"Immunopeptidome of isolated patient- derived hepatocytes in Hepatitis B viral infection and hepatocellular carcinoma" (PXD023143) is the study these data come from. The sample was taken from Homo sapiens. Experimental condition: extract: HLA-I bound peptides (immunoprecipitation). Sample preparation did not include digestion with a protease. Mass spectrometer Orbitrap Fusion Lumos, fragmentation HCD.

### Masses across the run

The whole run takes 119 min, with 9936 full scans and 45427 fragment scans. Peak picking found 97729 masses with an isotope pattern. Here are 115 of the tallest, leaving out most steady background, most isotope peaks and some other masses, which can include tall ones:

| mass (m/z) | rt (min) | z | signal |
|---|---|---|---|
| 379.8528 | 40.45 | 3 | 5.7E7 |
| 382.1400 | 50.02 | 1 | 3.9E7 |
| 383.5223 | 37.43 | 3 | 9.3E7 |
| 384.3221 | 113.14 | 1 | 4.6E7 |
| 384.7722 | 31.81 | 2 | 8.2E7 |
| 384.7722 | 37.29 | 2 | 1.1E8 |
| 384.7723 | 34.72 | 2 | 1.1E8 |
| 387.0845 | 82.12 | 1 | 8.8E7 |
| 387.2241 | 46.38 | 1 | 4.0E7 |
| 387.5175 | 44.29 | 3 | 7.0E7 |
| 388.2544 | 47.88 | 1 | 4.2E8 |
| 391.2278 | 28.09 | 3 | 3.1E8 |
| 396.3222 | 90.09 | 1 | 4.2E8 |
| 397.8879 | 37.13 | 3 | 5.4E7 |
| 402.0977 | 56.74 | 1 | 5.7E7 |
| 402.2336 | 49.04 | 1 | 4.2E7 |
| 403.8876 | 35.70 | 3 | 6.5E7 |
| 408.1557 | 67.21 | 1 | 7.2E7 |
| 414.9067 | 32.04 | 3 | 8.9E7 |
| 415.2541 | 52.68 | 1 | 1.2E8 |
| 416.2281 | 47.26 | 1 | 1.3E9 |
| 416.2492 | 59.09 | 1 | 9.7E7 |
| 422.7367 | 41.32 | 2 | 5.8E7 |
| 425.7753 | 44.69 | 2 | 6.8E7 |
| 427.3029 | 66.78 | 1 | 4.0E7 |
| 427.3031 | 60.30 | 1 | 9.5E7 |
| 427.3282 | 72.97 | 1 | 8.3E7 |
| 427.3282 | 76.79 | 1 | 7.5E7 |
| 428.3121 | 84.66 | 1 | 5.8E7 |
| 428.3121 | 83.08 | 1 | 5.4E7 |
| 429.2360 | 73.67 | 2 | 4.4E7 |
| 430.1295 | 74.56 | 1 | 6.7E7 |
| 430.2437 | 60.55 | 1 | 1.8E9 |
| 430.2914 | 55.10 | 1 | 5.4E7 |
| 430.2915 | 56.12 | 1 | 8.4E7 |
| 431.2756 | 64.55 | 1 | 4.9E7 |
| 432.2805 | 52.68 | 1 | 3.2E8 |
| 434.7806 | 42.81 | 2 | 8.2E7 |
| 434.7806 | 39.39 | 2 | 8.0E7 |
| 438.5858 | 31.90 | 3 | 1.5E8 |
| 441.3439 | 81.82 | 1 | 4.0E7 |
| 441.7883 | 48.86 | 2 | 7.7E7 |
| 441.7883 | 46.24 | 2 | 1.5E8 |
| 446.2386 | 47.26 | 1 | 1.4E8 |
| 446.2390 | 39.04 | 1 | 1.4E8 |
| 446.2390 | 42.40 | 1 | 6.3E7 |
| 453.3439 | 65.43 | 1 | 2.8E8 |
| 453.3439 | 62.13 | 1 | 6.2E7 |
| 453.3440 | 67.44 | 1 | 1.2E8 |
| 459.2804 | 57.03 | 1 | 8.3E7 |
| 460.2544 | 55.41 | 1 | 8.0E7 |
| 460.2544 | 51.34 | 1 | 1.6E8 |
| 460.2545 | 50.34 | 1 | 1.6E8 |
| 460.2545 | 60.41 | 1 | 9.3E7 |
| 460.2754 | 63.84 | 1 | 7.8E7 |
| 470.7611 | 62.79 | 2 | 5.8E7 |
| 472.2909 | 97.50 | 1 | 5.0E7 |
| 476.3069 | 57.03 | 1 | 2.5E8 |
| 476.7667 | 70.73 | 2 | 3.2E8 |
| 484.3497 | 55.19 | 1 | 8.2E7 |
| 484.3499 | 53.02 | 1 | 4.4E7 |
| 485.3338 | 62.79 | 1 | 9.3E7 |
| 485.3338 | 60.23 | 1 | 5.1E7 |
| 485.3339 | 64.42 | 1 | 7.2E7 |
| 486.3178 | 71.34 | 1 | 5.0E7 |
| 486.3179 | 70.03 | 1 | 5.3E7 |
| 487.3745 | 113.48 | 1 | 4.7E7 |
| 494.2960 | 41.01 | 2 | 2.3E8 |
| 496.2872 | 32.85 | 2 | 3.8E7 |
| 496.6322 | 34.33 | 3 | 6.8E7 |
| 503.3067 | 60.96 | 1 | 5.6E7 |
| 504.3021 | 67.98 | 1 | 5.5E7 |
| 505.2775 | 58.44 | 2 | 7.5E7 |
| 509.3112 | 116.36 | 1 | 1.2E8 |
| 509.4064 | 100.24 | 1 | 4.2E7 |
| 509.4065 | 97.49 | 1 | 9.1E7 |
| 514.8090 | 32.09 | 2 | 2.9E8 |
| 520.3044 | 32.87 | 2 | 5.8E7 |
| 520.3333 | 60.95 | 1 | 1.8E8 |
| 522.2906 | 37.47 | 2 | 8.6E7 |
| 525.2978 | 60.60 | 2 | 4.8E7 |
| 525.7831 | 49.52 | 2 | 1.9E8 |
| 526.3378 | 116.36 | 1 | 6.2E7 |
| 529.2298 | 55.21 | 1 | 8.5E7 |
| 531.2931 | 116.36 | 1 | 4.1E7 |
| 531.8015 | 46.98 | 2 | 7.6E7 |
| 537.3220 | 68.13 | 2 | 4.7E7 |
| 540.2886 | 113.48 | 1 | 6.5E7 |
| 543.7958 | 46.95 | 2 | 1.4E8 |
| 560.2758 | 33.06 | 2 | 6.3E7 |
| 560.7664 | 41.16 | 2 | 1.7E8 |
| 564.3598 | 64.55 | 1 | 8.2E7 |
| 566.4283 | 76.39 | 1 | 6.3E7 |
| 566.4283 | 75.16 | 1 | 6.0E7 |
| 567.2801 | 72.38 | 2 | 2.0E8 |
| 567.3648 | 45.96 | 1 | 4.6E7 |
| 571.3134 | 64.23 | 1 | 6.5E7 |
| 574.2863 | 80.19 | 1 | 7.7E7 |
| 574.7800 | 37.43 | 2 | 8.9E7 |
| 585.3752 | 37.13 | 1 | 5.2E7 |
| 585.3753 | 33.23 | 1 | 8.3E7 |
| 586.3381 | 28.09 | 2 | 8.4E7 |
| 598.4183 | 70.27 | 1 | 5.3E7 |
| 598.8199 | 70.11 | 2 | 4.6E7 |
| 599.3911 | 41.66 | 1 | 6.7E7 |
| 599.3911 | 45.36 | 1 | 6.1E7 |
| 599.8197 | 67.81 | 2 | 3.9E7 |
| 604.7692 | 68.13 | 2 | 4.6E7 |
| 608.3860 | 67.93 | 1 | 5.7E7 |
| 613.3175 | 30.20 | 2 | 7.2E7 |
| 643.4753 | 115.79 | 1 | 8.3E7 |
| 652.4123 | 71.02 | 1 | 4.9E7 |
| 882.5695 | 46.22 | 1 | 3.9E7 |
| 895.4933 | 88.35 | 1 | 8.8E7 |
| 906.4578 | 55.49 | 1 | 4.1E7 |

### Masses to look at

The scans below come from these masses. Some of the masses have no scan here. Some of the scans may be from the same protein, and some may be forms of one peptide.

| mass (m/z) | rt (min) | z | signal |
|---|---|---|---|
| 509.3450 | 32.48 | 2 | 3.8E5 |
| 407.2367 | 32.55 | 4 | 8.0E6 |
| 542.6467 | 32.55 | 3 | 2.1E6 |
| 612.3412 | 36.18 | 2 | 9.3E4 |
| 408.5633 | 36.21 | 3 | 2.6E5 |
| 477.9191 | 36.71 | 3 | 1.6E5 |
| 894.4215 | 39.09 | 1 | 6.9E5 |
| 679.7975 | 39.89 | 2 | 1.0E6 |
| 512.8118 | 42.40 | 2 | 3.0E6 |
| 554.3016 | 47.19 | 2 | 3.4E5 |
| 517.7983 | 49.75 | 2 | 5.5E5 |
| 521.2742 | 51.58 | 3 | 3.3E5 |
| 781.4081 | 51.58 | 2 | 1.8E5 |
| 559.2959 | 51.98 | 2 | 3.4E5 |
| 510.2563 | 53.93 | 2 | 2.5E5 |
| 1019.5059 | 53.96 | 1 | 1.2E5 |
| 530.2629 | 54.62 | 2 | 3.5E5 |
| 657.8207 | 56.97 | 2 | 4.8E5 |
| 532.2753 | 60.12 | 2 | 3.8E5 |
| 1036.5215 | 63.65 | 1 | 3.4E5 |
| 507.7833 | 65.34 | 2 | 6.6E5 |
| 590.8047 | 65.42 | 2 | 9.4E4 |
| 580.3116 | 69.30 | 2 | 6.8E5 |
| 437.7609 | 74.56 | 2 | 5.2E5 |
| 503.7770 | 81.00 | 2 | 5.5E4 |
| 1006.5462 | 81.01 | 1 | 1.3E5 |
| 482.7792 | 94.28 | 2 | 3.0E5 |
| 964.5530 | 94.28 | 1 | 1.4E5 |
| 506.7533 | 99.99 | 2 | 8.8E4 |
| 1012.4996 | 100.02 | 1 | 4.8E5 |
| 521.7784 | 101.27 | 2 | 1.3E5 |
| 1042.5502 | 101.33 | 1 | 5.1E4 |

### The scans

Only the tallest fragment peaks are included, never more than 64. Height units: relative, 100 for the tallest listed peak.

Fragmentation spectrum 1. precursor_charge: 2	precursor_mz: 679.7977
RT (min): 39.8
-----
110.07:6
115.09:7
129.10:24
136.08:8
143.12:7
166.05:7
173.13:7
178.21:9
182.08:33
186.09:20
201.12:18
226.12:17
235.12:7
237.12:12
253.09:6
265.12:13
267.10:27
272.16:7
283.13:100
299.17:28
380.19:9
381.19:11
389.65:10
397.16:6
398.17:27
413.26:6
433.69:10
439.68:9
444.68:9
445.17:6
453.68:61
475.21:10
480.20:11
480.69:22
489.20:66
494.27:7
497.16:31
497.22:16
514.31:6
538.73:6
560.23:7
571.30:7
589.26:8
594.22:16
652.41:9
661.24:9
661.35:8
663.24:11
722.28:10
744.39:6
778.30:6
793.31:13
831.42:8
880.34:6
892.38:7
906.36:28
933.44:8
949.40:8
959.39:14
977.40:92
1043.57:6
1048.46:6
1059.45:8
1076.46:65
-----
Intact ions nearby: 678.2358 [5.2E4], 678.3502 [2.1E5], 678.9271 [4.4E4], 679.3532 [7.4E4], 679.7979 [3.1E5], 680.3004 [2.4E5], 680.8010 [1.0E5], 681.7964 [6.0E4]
Assignments:
182.08  y1 +Y
283.13  y2 +T
778.30  b7
389.65  b7^2
906.36  b8 +Q
453.68  b8^2
977.40  b9 +A
489.20  b9^2
1076.46  b10 +V
538.73  b10^2
589.26  b11^2 +T
265.12  y2-H2O
663.24  b6-H2O
444.68  b8-H2O^2
445.17  b8-NH3^2
959.39  b9-H2O
480.20  b9-H2O^2
480.69  b9-NH3^2
1059.45  b10-NH3
949.40  a9
1048.46  a10
173.13  internal-VT-CO
201.12  internal-VT
226.12  internal-PQ
235.12  internal-PH
253.09  internal-HD
272.16  internal-AVT
299.17  internal-QAV
497.16  internal-HDED
594.22  internal-PHDED
110.07  imm. H
136.08  imm. Y
Suggested sequence: SPHDEDPQAVTY - probable, 90%

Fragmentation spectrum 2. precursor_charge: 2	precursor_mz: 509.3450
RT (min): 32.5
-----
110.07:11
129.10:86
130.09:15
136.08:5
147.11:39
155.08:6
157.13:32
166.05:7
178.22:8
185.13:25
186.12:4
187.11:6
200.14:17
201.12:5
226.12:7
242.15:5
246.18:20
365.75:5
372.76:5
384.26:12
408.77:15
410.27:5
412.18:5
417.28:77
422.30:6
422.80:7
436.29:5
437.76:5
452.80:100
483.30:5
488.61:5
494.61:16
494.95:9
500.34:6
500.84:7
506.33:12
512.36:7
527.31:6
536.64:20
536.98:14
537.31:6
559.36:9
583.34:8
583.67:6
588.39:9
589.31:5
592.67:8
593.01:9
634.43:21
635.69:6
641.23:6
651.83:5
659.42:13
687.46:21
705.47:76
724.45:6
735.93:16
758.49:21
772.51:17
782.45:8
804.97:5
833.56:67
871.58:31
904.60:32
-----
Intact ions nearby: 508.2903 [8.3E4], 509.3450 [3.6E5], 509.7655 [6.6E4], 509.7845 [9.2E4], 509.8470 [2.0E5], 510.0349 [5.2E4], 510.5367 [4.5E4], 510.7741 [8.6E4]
Assignments:
147.11  y1 +K
246.18  y2 +V
506.33  y4 +FI
634.43  y5 +K
705.47  y6 +A
833.56  y7 +K
417.28  y7^2
904.60  y8 +A
452.80  y8^2
185.13  b2 +IA
384.26  b4 +KA
512.36  b5 +K
659.42  b6 +F
772.51  b7 +I
871.58  b8 +V
436.29  b8^2
129.10  y1-H2O
130.09  y1-NH3
408.77  y7-NH3^2
157.13  a2
500.34  parent-H2O^2
200.14  internal-AK
500.84  parent-H2O^2 13C
Suggested sequence: IAKAKFIVK - secure, 99%

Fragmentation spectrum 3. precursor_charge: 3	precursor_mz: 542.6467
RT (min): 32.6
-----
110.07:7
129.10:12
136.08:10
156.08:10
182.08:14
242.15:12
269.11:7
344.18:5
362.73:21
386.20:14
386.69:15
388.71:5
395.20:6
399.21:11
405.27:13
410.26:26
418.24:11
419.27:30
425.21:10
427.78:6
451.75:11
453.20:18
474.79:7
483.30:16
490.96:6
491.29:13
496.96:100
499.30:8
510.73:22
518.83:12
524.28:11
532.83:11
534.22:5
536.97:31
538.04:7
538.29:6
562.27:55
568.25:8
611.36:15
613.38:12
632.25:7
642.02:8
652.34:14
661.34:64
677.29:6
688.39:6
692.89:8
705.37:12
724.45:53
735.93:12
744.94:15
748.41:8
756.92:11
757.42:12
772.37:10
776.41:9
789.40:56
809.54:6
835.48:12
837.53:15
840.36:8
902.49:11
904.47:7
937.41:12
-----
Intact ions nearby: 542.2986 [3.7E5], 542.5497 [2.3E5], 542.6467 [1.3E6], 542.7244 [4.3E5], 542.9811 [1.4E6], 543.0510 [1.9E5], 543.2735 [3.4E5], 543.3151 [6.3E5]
Assignments:
156.08  y1 +H
399.21  y3 +SR
562.27  y4 +Y
661.34  y5 +V
789.40  y6 +Q
395.20  y6^2
902.49  y7 +I
451.75  y7^2
692.89  y11^2
756.92  y12^2 +Q
242.15  b2 +IQ
499.30  b4 +RT
724.45  b6 +PK
362.73  b6^2
837.53  b7 +I
419.27  b7^2
483.30  b8^2 +Q
532.83  b9^2 +V
735.93  b12^2 +YSR
772.37  y6-NH3
386.20  y6-H2O^2
386.69  y6-NH3^2
748.41  y12-NH3^2
410.26  b7-H2O^2
474.79  b8-NH3^2
809.54  a7
536.97  parent-NH3^3
110.07  imm. H
136.08  imm. Y
757.42  y12^2 13C
Suggested sequence: IQRTPKIQVYSRH - secure, 99%

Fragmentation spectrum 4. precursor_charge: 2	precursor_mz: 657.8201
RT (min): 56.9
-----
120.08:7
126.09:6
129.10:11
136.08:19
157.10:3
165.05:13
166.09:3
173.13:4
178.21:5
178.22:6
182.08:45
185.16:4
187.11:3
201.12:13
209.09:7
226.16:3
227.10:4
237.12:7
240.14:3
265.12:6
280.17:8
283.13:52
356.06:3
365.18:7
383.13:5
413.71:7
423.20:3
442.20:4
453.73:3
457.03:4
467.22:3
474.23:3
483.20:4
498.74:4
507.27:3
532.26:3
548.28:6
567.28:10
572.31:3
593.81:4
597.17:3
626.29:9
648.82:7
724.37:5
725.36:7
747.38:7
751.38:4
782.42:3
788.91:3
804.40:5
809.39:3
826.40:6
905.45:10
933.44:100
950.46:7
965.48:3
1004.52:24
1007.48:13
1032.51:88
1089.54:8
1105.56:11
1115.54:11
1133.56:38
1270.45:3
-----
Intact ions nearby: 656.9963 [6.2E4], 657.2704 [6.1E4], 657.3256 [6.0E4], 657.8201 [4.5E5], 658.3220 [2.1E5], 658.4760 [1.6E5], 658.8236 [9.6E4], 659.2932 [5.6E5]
Assignments:
182.08  y1 +Y
283.13  y2 +T
724.37  y6
950.46  y8 +PE
1007.48  y9 +G
209.09  b2 +[Gln->pyro-Glu]-QP
365.18  b4 +VG
747.38  b7 +PER
804.40  b8 +G
933.44  b9 +E
467.22  b9^2
1032.51  b10 +V
1133.56  b11 +T
567.28  b11^2
265.12  y2-H2O
1115.54  b11-H2O
280.17  a3
905.45  a9
1004.52  a10
1105.56  a11
648.82  parent-H2O^2
129.10  internal-VG-CO
157.10  internal-VG
173.13  internal-VT-CO
201.12  internal-VT
227.10  internal-PE
136.08  imm. Y
Suggested sequence: [Gln->pyro-Glu]-QPVGPERGEVTY - secure, 99%

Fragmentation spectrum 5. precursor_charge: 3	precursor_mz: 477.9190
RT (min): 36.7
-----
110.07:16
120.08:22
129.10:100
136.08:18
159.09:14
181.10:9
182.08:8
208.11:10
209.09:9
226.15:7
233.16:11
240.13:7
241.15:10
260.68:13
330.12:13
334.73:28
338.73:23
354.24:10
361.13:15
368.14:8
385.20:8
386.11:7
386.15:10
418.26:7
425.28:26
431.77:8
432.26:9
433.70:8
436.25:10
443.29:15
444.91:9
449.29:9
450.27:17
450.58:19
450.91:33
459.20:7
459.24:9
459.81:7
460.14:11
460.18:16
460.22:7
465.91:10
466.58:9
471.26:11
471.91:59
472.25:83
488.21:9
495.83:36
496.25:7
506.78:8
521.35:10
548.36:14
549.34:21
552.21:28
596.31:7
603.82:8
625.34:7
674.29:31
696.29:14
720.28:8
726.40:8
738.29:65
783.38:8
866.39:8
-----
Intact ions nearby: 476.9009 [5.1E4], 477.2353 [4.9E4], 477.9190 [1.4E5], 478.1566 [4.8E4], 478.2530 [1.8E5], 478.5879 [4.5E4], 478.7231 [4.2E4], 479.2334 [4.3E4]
Assignments:
552.21  y4
738.29  y5 +W
866.39  y6 +K
433.70  y6^2
603.82  y9^2 +KIV
488.21  y4-CH4SO
674.29  y5-CH4SO
720.28  y5-H2O
361.13  y5-NH3^2
208.11  b2-H2O
209.09  b2-NH3
449.29  b4-H2O
450.27  b4-NH3
548.36  b5-H2O
549.34  b5-NH3
338.73  b6-H2O^2
431.77  b7-H2O^2
432.26  b7-NH3^2
625.34  b10-NH3^2
471.91  parent-H2O^3
472.25  parent-NH3^3
159.09  imm. W
Suggested sequence: QPKIVKWDRDM[Oxidation] - probable, 90%

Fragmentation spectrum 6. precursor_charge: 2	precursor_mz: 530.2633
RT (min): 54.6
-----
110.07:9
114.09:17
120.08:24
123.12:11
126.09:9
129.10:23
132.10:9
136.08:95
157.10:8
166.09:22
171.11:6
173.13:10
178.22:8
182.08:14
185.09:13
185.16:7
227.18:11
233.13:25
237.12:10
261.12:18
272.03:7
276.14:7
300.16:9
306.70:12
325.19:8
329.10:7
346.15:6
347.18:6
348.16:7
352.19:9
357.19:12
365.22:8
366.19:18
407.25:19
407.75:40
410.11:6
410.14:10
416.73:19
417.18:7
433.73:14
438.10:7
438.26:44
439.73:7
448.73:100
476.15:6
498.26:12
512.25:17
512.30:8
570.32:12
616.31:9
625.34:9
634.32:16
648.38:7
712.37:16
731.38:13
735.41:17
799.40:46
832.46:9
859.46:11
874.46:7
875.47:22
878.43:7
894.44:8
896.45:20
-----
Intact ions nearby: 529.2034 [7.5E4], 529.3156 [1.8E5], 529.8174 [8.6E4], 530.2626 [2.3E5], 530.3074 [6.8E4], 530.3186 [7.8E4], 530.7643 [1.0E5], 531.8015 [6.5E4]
Assignments:
166.09  y1 +F
237.12  y2 +A
365.22  y3 +K
512.25  y4 +M[Oxidation]
625.34  y5 +L
712.37  y6 +S
799.40  y7 +S
896.45  y8 +P
448.73  y8^2
261.12  b2 +YP
348.16  b3 +S
894.44  b8
648.38  y6-CH4SO
735.41  y7-CH4SO
832.46  y8-CH4SO
416.73  y8-CH4SO^2
439.73  y8-H2O^2
417.18  b4-H2O
233.13  a2
498.26  parent-CH4SO^2
157.10  internal-PS-CO
185.09  internal-PS
276.14  internal-M[Oxidation]K
347.18  internal-M[Oxidation]KA
120.08  imm. F
136.08  imm. Y
Suggested sequence: YPSSLM[Oxidation]KAF - secure, 99%

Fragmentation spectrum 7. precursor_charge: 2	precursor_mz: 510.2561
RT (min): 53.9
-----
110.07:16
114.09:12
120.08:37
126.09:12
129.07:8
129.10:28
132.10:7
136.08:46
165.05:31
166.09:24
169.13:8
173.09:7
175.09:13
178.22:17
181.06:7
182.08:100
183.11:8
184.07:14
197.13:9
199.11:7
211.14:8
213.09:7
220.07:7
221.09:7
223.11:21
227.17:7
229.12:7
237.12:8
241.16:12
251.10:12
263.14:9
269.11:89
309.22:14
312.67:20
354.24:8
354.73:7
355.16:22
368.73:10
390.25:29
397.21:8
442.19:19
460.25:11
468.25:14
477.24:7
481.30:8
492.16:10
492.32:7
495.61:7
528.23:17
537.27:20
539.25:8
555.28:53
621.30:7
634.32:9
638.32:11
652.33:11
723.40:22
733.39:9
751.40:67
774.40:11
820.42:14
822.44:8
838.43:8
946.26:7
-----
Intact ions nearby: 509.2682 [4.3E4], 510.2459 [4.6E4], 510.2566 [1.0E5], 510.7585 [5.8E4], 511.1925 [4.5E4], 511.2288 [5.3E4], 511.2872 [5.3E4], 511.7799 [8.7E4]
Assignments:
182.08  y1 +Y
269.11  y2 +S
211.14  b2 +LP
468.25  b4 +EQ
555.28  b5 +S
652.33  b6 +P
751.40  b7 +V
838.43  b8 +S
251.10  y2-H2O
537.27  b5-H2O
634.32  b6-H2O
733.39  b7-H2O
820.42  b8-H2O
723.40  a7
169.13  internal-PV-CO
197.13  internal-PV
355.16  internal-PEQ
442.19  internal-PEQS
539.25  internal-PEQSP
638.32  internal-PEQSPV
136.08  imm. Y
Suggested sequence: LPEQSPVSY - probable, 95%

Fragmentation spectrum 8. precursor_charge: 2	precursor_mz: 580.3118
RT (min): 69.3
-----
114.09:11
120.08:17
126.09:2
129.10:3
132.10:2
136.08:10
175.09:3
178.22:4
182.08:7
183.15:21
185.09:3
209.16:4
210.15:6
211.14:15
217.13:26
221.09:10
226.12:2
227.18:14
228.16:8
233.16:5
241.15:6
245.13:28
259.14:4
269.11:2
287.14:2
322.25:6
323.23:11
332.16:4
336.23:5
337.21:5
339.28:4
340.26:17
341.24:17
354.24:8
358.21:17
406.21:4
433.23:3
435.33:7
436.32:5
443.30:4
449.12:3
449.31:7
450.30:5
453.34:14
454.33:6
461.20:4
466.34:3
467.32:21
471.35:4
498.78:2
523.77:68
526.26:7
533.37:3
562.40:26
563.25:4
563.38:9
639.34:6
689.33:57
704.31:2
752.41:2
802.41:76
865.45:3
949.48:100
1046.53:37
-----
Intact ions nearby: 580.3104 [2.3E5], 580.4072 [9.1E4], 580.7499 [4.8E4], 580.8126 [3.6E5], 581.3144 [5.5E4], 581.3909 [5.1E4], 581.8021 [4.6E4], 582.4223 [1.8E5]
Assignments:
182.08  y1 +Y
269.11  y2 +S
526.26  y4 +RT
689.33  y5 +Y
802.41  y6 +I
949.48  y7 +F
1046.53  y8 +P
523.77  y8^2
211.14  b2 +LP
358.21  b3 +F
183.15  a2
217.13  internal-PF-CO
245.13  internal-PF
120.08  imm. F
136.08  imm. Y
Suggested sequence: LPFIYRTSY - secure, 99%

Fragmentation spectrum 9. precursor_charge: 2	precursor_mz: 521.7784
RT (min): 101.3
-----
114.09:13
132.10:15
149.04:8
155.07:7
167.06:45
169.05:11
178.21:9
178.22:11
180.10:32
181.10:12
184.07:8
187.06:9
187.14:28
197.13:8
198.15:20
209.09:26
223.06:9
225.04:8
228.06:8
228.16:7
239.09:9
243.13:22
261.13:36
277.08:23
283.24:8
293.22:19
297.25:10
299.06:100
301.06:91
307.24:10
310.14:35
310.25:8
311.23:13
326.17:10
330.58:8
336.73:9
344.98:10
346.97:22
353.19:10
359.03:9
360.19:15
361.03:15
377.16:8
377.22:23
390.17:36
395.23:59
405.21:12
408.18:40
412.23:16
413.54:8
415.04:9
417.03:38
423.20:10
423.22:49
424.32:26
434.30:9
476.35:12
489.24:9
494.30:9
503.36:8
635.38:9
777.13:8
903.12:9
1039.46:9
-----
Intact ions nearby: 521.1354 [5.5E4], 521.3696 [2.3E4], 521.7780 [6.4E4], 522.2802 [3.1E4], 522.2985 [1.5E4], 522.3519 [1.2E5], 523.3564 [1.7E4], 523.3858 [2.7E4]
Assignments:
132.10  y1 +L
408.18  y3 +M[Oxidation]E
209.09  b2 +[Gln->pyro-Glu]-QP
310.14  b3 +T
423.22  b4 +L
635.38  b6 +VI
114.09  y1-H2O
243.13  y2-H2O
390.17  y3-H2O
405.21  b4-H2O
181.10  a2
395.23  a4
360.19  internal-VIM[Oxidation]
489.24  internal-VIM[Oxidation]E
Suggested sequence: [Gln->pyro-Glu]-QPTLVIM[Oxidation]EL - secure, 99%

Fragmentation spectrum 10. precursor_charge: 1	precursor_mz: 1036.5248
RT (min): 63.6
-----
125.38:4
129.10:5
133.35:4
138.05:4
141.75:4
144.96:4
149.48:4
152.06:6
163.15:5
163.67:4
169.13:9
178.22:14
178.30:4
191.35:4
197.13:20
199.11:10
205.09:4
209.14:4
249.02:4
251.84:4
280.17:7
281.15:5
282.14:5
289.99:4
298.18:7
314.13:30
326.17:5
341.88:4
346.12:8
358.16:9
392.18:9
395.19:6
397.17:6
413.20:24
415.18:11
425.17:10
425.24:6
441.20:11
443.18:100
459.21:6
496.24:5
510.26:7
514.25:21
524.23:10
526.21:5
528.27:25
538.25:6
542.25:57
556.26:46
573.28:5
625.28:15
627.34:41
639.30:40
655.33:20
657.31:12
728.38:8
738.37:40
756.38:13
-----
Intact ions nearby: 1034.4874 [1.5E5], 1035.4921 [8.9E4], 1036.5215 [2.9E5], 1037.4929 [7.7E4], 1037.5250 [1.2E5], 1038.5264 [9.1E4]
Assignments:
281.15  y2 +VY
197.13  b2 +VP
298.18  b3 +T
413.20  b4 +D
542.25  b5 +E
655.33  b6 +I
756.38  b7 +T
395.19  b4-H2O
524.23  b5-H2O
738.37  b7-H2O
169.13  a2
514.25  a5
627.34  a6
728.38  a7
314.13  internal-PTD
346.12  internal-TDE
358.16  internal-DEI
443.18  internal-PTDE
459.21  internal-TDEI
556.26  internal-PTDEI
657.31  internal-PTDEIT
Suggested sequence: VPTDEITVY - secure, 99%

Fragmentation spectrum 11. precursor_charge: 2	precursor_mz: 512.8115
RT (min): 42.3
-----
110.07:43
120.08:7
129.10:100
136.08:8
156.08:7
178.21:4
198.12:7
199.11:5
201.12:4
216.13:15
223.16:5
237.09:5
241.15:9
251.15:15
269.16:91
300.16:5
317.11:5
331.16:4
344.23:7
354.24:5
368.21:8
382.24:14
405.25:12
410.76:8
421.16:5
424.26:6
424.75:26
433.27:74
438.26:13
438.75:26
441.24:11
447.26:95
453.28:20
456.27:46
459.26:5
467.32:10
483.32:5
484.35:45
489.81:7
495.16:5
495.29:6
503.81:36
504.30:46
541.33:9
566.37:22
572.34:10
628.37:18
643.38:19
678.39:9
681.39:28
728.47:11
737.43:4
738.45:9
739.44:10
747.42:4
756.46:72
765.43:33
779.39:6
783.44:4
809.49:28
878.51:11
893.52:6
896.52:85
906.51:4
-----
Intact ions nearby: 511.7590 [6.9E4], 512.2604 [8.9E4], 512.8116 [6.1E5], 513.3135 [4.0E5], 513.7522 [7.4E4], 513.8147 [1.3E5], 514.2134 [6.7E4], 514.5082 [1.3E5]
Assignments:
269.16  y2 +HL
382.24  y3 +L
453.28  y4 +A
566.37  y5 +I
681.39  y6 +D
809.49  y7 +K
405.25  y7^2
896.52  y8 +S
216.13  b2 +KS
344.23  b3 +K
459.26  b4 +D
572.34  b5 +I
643.38  b6 +A
756.46  b7 +L
893.52  b8 +H
447.26  b8^2
251.15  y2-H2O
878.51  y8-H2O
198.12  b2-H2O
199.11  b2-NH3
441.24  b4-H2O
738.45  b7-H2O
739.44  b7-NH3
438.26  b8-H2O^2
438.75  b8-NH3^2
728.47  a7
503.81  parent-H2O^2
504.30  parent-NH3^2
300.16  internal-DIA
331.16  internal-SKD
110.07  imm. H
Suggested sequence: KSKDIALHL - secure, 99%

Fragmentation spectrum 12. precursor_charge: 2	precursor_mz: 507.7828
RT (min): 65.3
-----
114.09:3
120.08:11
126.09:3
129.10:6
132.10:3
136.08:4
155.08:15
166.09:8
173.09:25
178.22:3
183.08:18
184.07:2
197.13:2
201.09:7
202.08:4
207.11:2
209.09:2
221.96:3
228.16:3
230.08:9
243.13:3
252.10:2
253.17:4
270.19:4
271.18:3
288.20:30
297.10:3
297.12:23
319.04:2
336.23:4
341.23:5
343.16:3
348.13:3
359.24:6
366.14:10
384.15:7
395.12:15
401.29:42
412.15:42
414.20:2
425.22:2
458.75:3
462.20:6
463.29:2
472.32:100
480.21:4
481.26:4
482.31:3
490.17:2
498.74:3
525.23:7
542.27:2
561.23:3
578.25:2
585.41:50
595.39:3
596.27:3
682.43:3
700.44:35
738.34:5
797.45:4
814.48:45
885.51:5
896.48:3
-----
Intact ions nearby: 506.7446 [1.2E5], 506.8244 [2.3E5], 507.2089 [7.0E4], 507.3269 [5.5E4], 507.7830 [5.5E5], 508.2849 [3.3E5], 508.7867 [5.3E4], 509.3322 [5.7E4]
Assignments:
132.10  y1 +L
288.20  y2 +R
401.29  y3 +L
472.32  y4 +A
585.41  y5 +L
700.44  y6 +D
814.48  y7 +N
885.51  y8 +A
201.09  b2 +EA
114.09  y1-H2O
270.19  y2-H2O
271.18  y2-NH3
682.43  y6-H2O
797.45  y7-NH3
183.08  b2-H2O
297.12  b3-H2O
412.15  b4-H2O
525.23  b5-H2O
596.27  b6-H2O
173.09  a2
202.08  internal-ND-CO
230.08  internal-ND
341.23  internal-ALR
343.16  internal-NDL
414.20  internal-ANDL
Suggested sequence: EANDLALRL - secure, 99%

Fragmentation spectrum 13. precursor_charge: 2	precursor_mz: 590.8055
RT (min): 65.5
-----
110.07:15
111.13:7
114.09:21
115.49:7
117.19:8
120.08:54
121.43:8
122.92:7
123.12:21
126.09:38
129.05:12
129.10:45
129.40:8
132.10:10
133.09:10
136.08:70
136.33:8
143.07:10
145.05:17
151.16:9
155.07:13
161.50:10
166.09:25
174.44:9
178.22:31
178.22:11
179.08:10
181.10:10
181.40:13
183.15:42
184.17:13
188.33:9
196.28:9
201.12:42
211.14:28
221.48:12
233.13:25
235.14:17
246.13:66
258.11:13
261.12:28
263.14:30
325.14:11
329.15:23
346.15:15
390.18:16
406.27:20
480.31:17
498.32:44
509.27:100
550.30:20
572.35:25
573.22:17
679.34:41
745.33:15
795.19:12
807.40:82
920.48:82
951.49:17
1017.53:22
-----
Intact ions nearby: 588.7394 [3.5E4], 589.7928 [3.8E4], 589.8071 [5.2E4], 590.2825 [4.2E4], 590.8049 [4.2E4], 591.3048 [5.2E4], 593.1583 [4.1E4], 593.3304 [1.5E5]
Assignments:
166.09  y1 +F
550.30  y4 +VER
679.34  y5 +E
807.40  y6 +Q
920.48  y7 +L
1017.53  y8 +P
509.27  y8^2
261.12  b2 +YP
233.13  a2
120.08  imm. F
136.08  imm. Y
Suggested sequence: YPLQEVERF - secure, 99%

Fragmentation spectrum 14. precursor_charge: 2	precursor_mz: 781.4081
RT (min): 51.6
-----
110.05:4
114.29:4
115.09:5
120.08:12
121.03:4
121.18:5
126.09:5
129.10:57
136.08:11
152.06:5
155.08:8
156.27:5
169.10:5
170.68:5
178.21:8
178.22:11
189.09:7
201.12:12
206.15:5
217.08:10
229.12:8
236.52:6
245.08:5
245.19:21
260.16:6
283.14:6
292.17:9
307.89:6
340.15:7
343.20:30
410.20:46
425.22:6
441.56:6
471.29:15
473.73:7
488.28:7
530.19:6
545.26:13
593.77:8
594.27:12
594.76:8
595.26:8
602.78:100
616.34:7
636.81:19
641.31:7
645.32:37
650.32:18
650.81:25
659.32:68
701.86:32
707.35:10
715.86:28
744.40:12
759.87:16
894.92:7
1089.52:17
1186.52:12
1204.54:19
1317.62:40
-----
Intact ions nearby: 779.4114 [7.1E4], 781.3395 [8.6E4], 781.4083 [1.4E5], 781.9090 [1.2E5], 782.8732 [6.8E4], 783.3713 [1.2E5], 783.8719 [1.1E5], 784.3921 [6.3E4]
Assignments:
245.19  y2 +LL
488.28  b5
616.34  b6 +Q
744.40  b7 +Q
1089.52  b10 +SEE
545.26  b10^2
1204.54  b11 +D
602.78  b11^2
1317.62  b12 +L
659.32  b12^2
715.86  b13^2 +L
169.10  b2-NH3
1186.52  b11-H2O
593.77  b11-H2O^2
594.27  b11-NH3^2
650.32  b12-H2O^2
650.81  b12-NH3^2
707.35  b13-NH3^2
189.09  internal-SE-CO
201.12  internal-DL-CO
217.08  internal-SE
229.12  internal-DL
245.08  internal-ED
Suggested sequence: KGSSKQQSEEDLLL - secure, 99%

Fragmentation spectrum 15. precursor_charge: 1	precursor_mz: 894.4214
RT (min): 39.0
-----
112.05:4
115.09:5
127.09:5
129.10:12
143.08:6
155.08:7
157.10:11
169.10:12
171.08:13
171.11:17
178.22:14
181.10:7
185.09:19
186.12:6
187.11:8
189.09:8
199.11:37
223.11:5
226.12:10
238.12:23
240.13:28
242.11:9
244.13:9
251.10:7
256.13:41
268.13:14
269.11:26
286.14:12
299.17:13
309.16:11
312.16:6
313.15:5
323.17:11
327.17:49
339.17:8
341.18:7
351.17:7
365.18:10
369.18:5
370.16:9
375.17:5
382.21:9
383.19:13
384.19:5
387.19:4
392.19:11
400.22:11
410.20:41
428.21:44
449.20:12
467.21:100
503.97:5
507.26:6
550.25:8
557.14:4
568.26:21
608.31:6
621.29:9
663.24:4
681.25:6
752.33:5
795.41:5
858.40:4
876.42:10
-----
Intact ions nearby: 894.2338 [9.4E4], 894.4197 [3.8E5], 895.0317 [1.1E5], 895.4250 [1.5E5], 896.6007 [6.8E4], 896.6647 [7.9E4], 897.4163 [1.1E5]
Assignments:
269.11  y2 +SY
370.16  y3 +T
467.21  y4 +P
568.26  y5 +T
185.09  b2 +SP
256.13  b3 +A
327.17  b4 +A
428.21  b5 +T
251.10  y2-H2O
449.20  y4-H2O
550.25  y5-H2O
621.29  y6-H2O
309.16  b4-H2O
410.20  b5-H2O
507.26  b6-H2O
608.31  b7-H2O
157.10  a2
299.17  a4
400.22  a5
876.42  parent-H2O
115.09  internal-AA-CO
143.08  internal-AA
169.10  internal-PA
171.08  internal-TS-H2O
171.11  internal-TP-CO
181.10  internal-TP-H2O
189.09  internal-TS
199.11  internal-TP
226.12  internal-AAT-H2O
240.13  internal-PAA
244.13  internal-AAT
268.13  internal-PTS-H2O
286.14  internal-PTS
341.18  internal-PAAT
387.19  internal-TPTS
Suggested sequence: SPAATPTSY - secure, 99%

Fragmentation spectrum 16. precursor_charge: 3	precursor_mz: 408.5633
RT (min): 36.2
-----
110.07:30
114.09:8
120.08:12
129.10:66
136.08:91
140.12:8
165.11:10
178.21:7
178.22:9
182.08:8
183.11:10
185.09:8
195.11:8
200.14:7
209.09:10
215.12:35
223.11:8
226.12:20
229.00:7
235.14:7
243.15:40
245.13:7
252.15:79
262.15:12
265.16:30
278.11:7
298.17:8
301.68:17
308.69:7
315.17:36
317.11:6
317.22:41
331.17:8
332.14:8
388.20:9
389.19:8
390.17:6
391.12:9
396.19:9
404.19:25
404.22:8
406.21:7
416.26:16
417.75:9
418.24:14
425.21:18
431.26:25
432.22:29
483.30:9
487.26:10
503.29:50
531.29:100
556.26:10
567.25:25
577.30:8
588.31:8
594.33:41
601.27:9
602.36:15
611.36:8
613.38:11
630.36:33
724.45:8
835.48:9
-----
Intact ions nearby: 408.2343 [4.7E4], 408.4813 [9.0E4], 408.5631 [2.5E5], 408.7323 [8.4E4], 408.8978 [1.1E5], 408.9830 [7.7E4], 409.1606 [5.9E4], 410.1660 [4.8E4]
Assignments:
317.22  y3 +KGL
431.26  y4 +N
594.33  y5 +Y
331.17  b3 +SSR
432.22  b4 +T
531.29  b5 +V
630.36  b6 +V
114.09  y1-H2O
577.30  y5-NH3
404.22  a4
503.29  a5
602.36  a6
406.21  internal-YNK
136.08  imm. Y
Suggested sequence: SSRTVVYNKGL - secure, 99%

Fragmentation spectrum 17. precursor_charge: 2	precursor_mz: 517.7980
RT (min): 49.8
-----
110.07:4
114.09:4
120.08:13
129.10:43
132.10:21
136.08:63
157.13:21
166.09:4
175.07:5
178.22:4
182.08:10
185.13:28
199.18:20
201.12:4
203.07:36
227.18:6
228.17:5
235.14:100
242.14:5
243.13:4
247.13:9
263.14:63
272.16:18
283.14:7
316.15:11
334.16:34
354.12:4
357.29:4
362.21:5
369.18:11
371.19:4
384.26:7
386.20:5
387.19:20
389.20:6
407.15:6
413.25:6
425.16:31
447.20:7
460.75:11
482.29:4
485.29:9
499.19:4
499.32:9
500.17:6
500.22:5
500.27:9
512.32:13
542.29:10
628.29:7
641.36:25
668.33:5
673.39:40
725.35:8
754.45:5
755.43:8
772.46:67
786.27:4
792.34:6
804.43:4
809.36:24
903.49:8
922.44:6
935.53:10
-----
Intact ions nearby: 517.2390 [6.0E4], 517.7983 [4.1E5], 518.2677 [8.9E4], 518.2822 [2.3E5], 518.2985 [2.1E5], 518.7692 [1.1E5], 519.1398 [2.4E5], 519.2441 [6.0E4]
Assignments:
132.10  y1 +I
389.20  y3 +QE
673.39  y6 +GVK
772.46  y7 +V
935.53  y8 +Y
263.14  b2 +VY
362.21  b3 +V
903.49  b8
114.09  y1-H2O
243.13  y2-H2O
371.19  y3-H2O
500.27  y4-NH3
754.45  y7-H2O
755.43  y7-NH3
235.14  a2
228.17  internal-VK
384.26  internal-VGVK
386.20  internal-KQE
413.25  internal-GVKQ
136.08  imm. Y
Suggested sequence: VYVGVKQEI - secure, 99%

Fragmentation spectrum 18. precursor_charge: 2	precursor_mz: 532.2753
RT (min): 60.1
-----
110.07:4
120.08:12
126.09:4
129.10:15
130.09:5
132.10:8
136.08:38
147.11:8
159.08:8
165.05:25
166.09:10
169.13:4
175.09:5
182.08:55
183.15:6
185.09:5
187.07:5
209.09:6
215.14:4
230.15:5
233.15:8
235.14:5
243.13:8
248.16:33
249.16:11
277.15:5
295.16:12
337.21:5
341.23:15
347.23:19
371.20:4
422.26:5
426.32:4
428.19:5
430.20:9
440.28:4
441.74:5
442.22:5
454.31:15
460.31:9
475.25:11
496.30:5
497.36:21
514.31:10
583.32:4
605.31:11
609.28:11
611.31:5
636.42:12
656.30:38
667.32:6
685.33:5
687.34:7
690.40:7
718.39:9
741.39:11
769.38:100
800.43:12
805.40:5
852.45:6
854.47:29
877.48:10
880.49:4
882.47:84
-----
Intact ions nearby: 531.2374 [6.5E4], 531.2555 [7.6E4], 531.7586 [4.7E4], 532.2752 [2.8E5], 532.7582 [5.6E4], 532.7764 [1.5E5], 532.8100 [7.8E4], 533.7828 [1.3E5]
Assignments:
182.08  y1 +Y
295.16  y2 +L
877.48  y7
187.07  b2 +DA
430.20  b4 +SR
656.30  b6 +PE
769.38  b7 +L
882.47  b8 +L
441.74  b8^2
277.15  y2-H2O
159.08  a2
741.39  a7
854.47  a8
215.14  internal-EL-CO
243.13  internal-EL
136.08  imm. Y
Suggested sequence: DASRPELLY - secure, 99%

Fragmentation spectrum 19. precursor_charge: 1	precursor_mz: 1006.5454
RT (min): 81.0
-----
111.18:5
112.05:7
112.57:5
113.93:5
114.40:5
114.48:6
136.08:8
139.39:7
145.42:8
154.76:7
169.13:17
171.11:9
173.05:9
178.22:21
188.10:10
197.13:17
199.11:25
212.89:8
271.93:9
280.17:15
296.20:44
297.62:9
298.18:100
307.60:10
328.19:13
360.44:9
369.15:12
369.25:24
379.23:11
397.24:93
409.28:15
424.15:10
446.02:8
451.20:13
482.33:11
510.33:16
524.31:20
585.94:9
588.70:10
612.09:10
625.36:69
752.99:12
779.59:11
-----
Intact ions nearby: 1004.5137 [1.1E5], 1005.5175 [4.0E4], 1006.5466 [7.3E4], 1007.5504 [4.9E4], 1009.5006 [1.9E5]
Assignments:
199.11  b2 +TP
298.18  b3 +V
397.24  b4 +V
510.33  b5 +L
625.36  b6 +D
379.23  b4-H2O
171.11  a2
369.25  a4
482.33  a5
169.13  internal-PV-CO
197.13  internal-PV
296.20  internal-PVV
328.19  internal-VLD
409.28  internal-PVVL
524.31  internal-PVVLD
136.08  imm. Y
Suggested sequence: TPVVLDLSY - secure, 99%

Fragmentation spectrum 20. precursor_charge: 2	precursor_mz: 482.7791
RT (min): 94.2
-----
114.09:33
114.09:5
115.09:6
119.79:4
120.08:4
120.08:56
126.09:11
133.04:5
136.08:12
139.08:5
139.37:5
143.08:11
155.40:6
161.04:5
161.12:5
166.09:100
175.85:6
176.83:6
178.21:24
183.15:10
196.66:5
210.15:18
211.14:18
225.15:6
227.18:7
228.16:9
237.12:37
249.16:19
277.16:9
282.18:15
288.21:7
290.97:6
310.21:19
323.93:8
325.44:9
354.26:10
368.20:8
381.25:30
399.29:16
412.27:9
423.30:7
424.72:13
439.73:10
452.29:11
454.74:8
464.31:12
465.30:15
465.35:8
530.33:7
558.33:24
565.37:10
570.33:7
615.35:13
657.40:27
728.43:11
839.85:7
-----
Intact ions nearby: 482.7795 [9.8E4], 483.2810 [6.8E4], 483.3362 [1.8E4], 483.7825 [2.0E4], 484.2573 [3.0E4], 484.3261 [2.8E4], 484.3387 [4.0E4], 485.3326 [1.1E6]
Assignments:
166.09  y1 +F
237.12  y2 +A
211.14  b2 +LP
282.18  b3 +A
558.33  b5 +YL
657.40  b6 +V
728.43  b7 +A
183.15  a2
530.33  a5
115.09  internal-AA-CO
143.08  internal-AA
249.16  internal-YL-CO
277.16  internal-YL
615.35  internal-PAYLVA
120.08  imm. F
136.08  imm. Y
Suggested sequence: LPAYLVAAF - probable, 85% / IYAPLVAAF - outside chance, 10%
Another sequence also explains some of the peaks.

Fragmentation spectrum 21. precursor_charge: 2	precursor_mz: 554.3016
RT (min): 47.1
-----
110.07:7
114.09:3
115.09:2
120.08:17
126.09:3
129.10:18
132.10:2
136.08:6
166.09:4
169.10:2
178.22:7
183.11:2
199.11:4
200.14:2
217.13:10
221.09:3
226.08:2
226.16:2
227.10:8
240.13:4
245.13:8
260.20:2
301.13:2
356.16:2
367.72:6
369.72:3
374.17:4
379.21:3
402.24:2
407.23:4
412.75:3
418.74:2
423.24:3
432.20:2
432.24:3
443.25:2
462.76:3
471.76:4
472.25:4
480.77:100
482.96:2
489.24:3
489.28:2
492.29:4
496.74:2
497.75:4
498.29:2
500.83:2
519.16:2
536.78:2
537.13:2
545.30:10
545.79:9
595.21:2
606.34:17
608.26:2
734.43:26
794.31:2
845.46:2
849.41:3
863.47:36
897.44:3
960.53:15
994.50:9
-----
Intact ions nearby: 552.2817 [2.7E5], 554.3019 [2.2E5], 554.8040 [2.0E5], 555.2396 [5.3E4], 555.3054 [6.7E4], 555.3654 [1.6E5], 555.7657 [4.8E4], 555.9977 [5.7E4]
Assignments:
166.09  y1 +F
379.21  y3 +RG
492.29  y4 +I
606.34  y5 +N
734.43  y6 +K
367.72  y6^2
863.47  y7 +E
432.24  y7^2
960.53  y8 +P
480.77  y8^2
245.13  b2 +FP
374.17  b3 +E
443.25  b7^2
471.76  b8^2 +G
845.46  y7-H2O
423.24  y7-H2O^2
472.25  y8-NH3^2
356.16  b3-H2O
462.76  b8-H2O^2
217.13  a2
545.30  parent-H2O^2
545.79  parent-NH3^2
199.11  internal-PE-CO
227.10  internal-PE
120.08  imm. F
Suggested sequence: FPEKNIRGF - secure, 99%

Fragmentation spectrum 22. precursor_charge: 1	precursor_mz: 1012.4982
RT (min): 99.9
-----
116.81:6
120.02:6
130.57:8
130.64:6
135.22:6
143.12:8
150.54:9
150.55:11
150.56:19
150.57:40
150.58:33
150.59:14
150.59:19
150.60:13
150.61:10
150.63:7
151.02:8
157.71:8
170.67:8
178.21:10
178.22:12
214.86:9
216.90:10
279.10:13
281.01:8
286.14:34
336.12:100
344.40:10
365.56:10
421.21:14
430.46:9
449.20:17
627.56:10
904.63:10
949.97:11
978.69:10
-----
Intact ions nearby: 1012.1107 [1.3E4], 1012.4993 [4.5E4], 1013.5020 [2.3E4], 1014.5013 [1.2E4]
Assignments:
279.10  b2 +DY
336.12  b3 +G
449.20  b4 +I
421.21  a4
286.14  internal-VAD
Suggested sequence: DYGIVADLF - probable, 90%

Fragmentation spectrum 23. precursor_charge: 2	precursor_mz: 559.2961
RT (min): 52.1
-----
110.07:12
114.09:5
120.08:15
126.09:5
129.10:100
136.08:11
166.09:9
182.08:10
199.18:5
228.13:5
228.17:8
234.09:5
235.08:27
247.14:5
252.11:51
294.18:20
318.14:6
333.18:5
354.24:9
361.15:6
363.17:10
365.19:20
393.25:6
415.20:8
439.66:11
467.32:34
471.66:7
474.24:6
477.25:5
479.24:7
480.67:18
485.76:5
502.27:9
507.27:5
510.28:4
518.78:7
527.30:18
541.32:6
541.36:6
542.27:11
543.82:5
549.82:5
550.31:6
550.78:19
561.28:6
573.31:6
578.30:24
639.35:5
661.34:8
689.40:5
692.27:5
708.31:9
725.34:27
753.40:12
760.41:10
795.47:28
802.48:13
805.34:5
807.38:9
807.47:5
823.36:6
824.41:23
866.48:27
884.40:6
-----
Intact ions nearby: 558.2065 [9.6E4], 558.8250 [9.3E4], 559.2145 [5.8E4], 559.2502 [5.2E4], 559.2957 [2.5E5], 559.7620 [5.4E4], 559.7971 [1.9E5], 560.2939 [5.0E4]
Assignments:
166.09  y1 +F
294.18  y2 +K
393.25  y3 +V
639.35  y5 +VM[Oxidation]
753.40  y6 +N
866.48  y7 +I
502.27  y8^2 +H
252.11  b2 +NH
365.19  b3 +I
479.24  b4 +N
578.30  b5 +V
725.34  b6 +M[Oxidation]
363.17  b6^2
824.41  b7 +V
689.40  y6-CH4SO
802.48  y7-CH4SO
235.08  b2-NH3
561.28  b5-NH3
661.34  b6-CH4SO
708.31  b6-NH3
760.41  b7-CH4SO
807.38  b7-NH3
550.31  a5
527.30  parent-CH4SO^2
550.78  parent-NH3^2
228.13  internal-IN
228.17  internal-VK
361.15  internal-NVM[Oxidation]
474.24  internal-INVM[Oxidation]
110.07  imm. H
120.08  imm. F
Suggested sequence: NHINVM[Oxidation]VKF - secure, 99%

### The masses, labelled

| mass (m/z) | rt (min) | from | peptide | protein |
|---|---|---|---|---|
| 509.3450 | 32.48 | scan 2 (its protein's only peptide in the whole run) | IAKAKFIVK | RTCA (rests on one peptide) |
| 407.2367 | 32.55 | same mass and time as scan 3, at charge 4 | IQRTPKIQVYSRH | B2M |
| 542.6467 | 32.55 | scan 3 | IQRTPKIQVYSRH | B2M |
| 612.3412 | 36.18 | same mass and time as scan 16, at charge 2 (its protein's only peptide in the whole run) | SSRTVVYNKGL | SFXN5 (rests on one peptide) |
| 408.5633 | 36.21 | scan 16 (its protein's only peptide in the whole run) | SSRTVVYNKGL | SFXN5 (rests on one peptide) |
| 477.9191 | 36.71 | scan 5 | QPKIVKWDRDM[Oxidation] | B2M |
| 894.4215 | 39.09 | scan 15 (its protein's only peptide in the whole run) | SPAATPTSY | SMIM10L1 (rests on one peptide) |
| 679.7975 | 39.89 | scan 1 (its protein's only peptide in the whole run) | SPHDEDPQAVTY | LILRB1 (or a close relative) (rests on one peptide) |
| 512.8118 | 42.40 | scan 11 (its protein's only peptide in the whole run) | KSKDIALHL | LGALS8 (rests on one peptide) |
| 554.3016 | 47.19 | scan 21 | FPEKNIRGF | ENG |
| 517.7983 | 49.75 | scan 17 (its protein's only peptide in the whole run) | VYVGVKQEI | NCF4 (rests on one peptide) |
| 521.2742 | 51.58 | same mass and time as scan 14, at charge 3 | KGSSKQQSEEDLLL | SSR3 |
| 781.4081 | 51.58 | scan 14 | KGSSKQQSEEDLLL | SSR3 |
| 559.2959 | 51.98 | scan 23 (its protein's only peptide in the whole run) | NHINVM[Oxidation]VKF | IFNAR2 (rests on one peptide) |
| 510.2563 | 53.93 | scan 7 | LPEQSPVSY | USP47 |
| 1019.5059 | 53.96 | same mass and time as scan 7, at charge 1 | LPEQSPVSY | USP47 |
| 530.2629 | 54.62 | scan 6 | YPSSLM[Oxidation]KAF | NYNRIN |
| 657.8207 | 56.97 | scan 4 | [Gln->pyro-Glu]-QPVGPERGEVTY | ENG |
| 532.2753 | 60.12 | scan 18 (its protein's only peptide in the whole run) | DASRPELLY | MGAT1 (rests on one peptide) |
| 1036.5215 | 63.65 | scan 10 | VPTDEITVY | IARS1 |
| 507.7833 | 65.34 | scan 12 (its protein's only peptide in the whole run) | EANDLALRL | ETNPPL (or a close relative) (rests on one peptide) |
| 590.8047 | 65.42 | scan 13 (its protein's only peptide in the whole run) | YPLQEVERF | GTPBP8 (rests on one peptide) |
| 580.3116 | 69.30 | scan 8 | LPFIYRTSY | NYNRIN |
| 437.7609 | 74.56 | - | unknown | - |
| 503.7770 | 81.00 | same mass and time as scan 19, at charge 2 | TPVVLDLSY | NYNRIN |
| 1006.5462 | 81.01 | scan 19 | TPVVLDLSY | NYNRIN |
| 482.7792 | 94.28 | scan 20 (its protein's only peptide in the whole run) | LPAYLVAAF | NOC4L (rests on one peptide) |
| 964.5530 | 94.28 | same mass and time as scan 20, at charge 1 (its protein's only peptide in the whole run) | LPAYLVAAF | NOC4L (rests on one peptide) |
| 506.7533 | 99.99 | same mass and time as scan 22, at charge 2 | DYGIVADLF | ETFA |
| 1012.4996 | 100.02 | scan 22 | DYGIVADLF | ETFA |
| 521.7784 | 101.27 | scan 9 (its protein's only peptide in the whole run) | [Gln->pyro-Glu]-QPTLVIM[Oxidation]EL | INSRR (or a close relative) (rests on one peptide) |
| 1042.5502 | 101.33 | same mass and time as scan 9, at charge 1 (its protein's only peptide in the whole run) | [Gln->pyro-Glu]-QPTLVIM[Oxidation]EL | INSRR (or a close relative) (rests on one peptide) |

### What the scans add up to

- Scans 3 and 5: 2 peptides of Beta-2-microglobulin (B2M, P61769). These scans cover residues 21-33 and 109-119 of its 119 residues.
- Scans 4 and 21: 2 peptides of Endoglin (ENG, P17813). These scans cover residues 33-44 and 282-290 of its 658 residues.
- Scans 6, 8 and 19: 3 peptides of Protein NYNRIN (NYNRIN, Q9P2P1). These scans cover residues 1226-1234, 1424-1432 and 1876-1884 of its 1898 residues.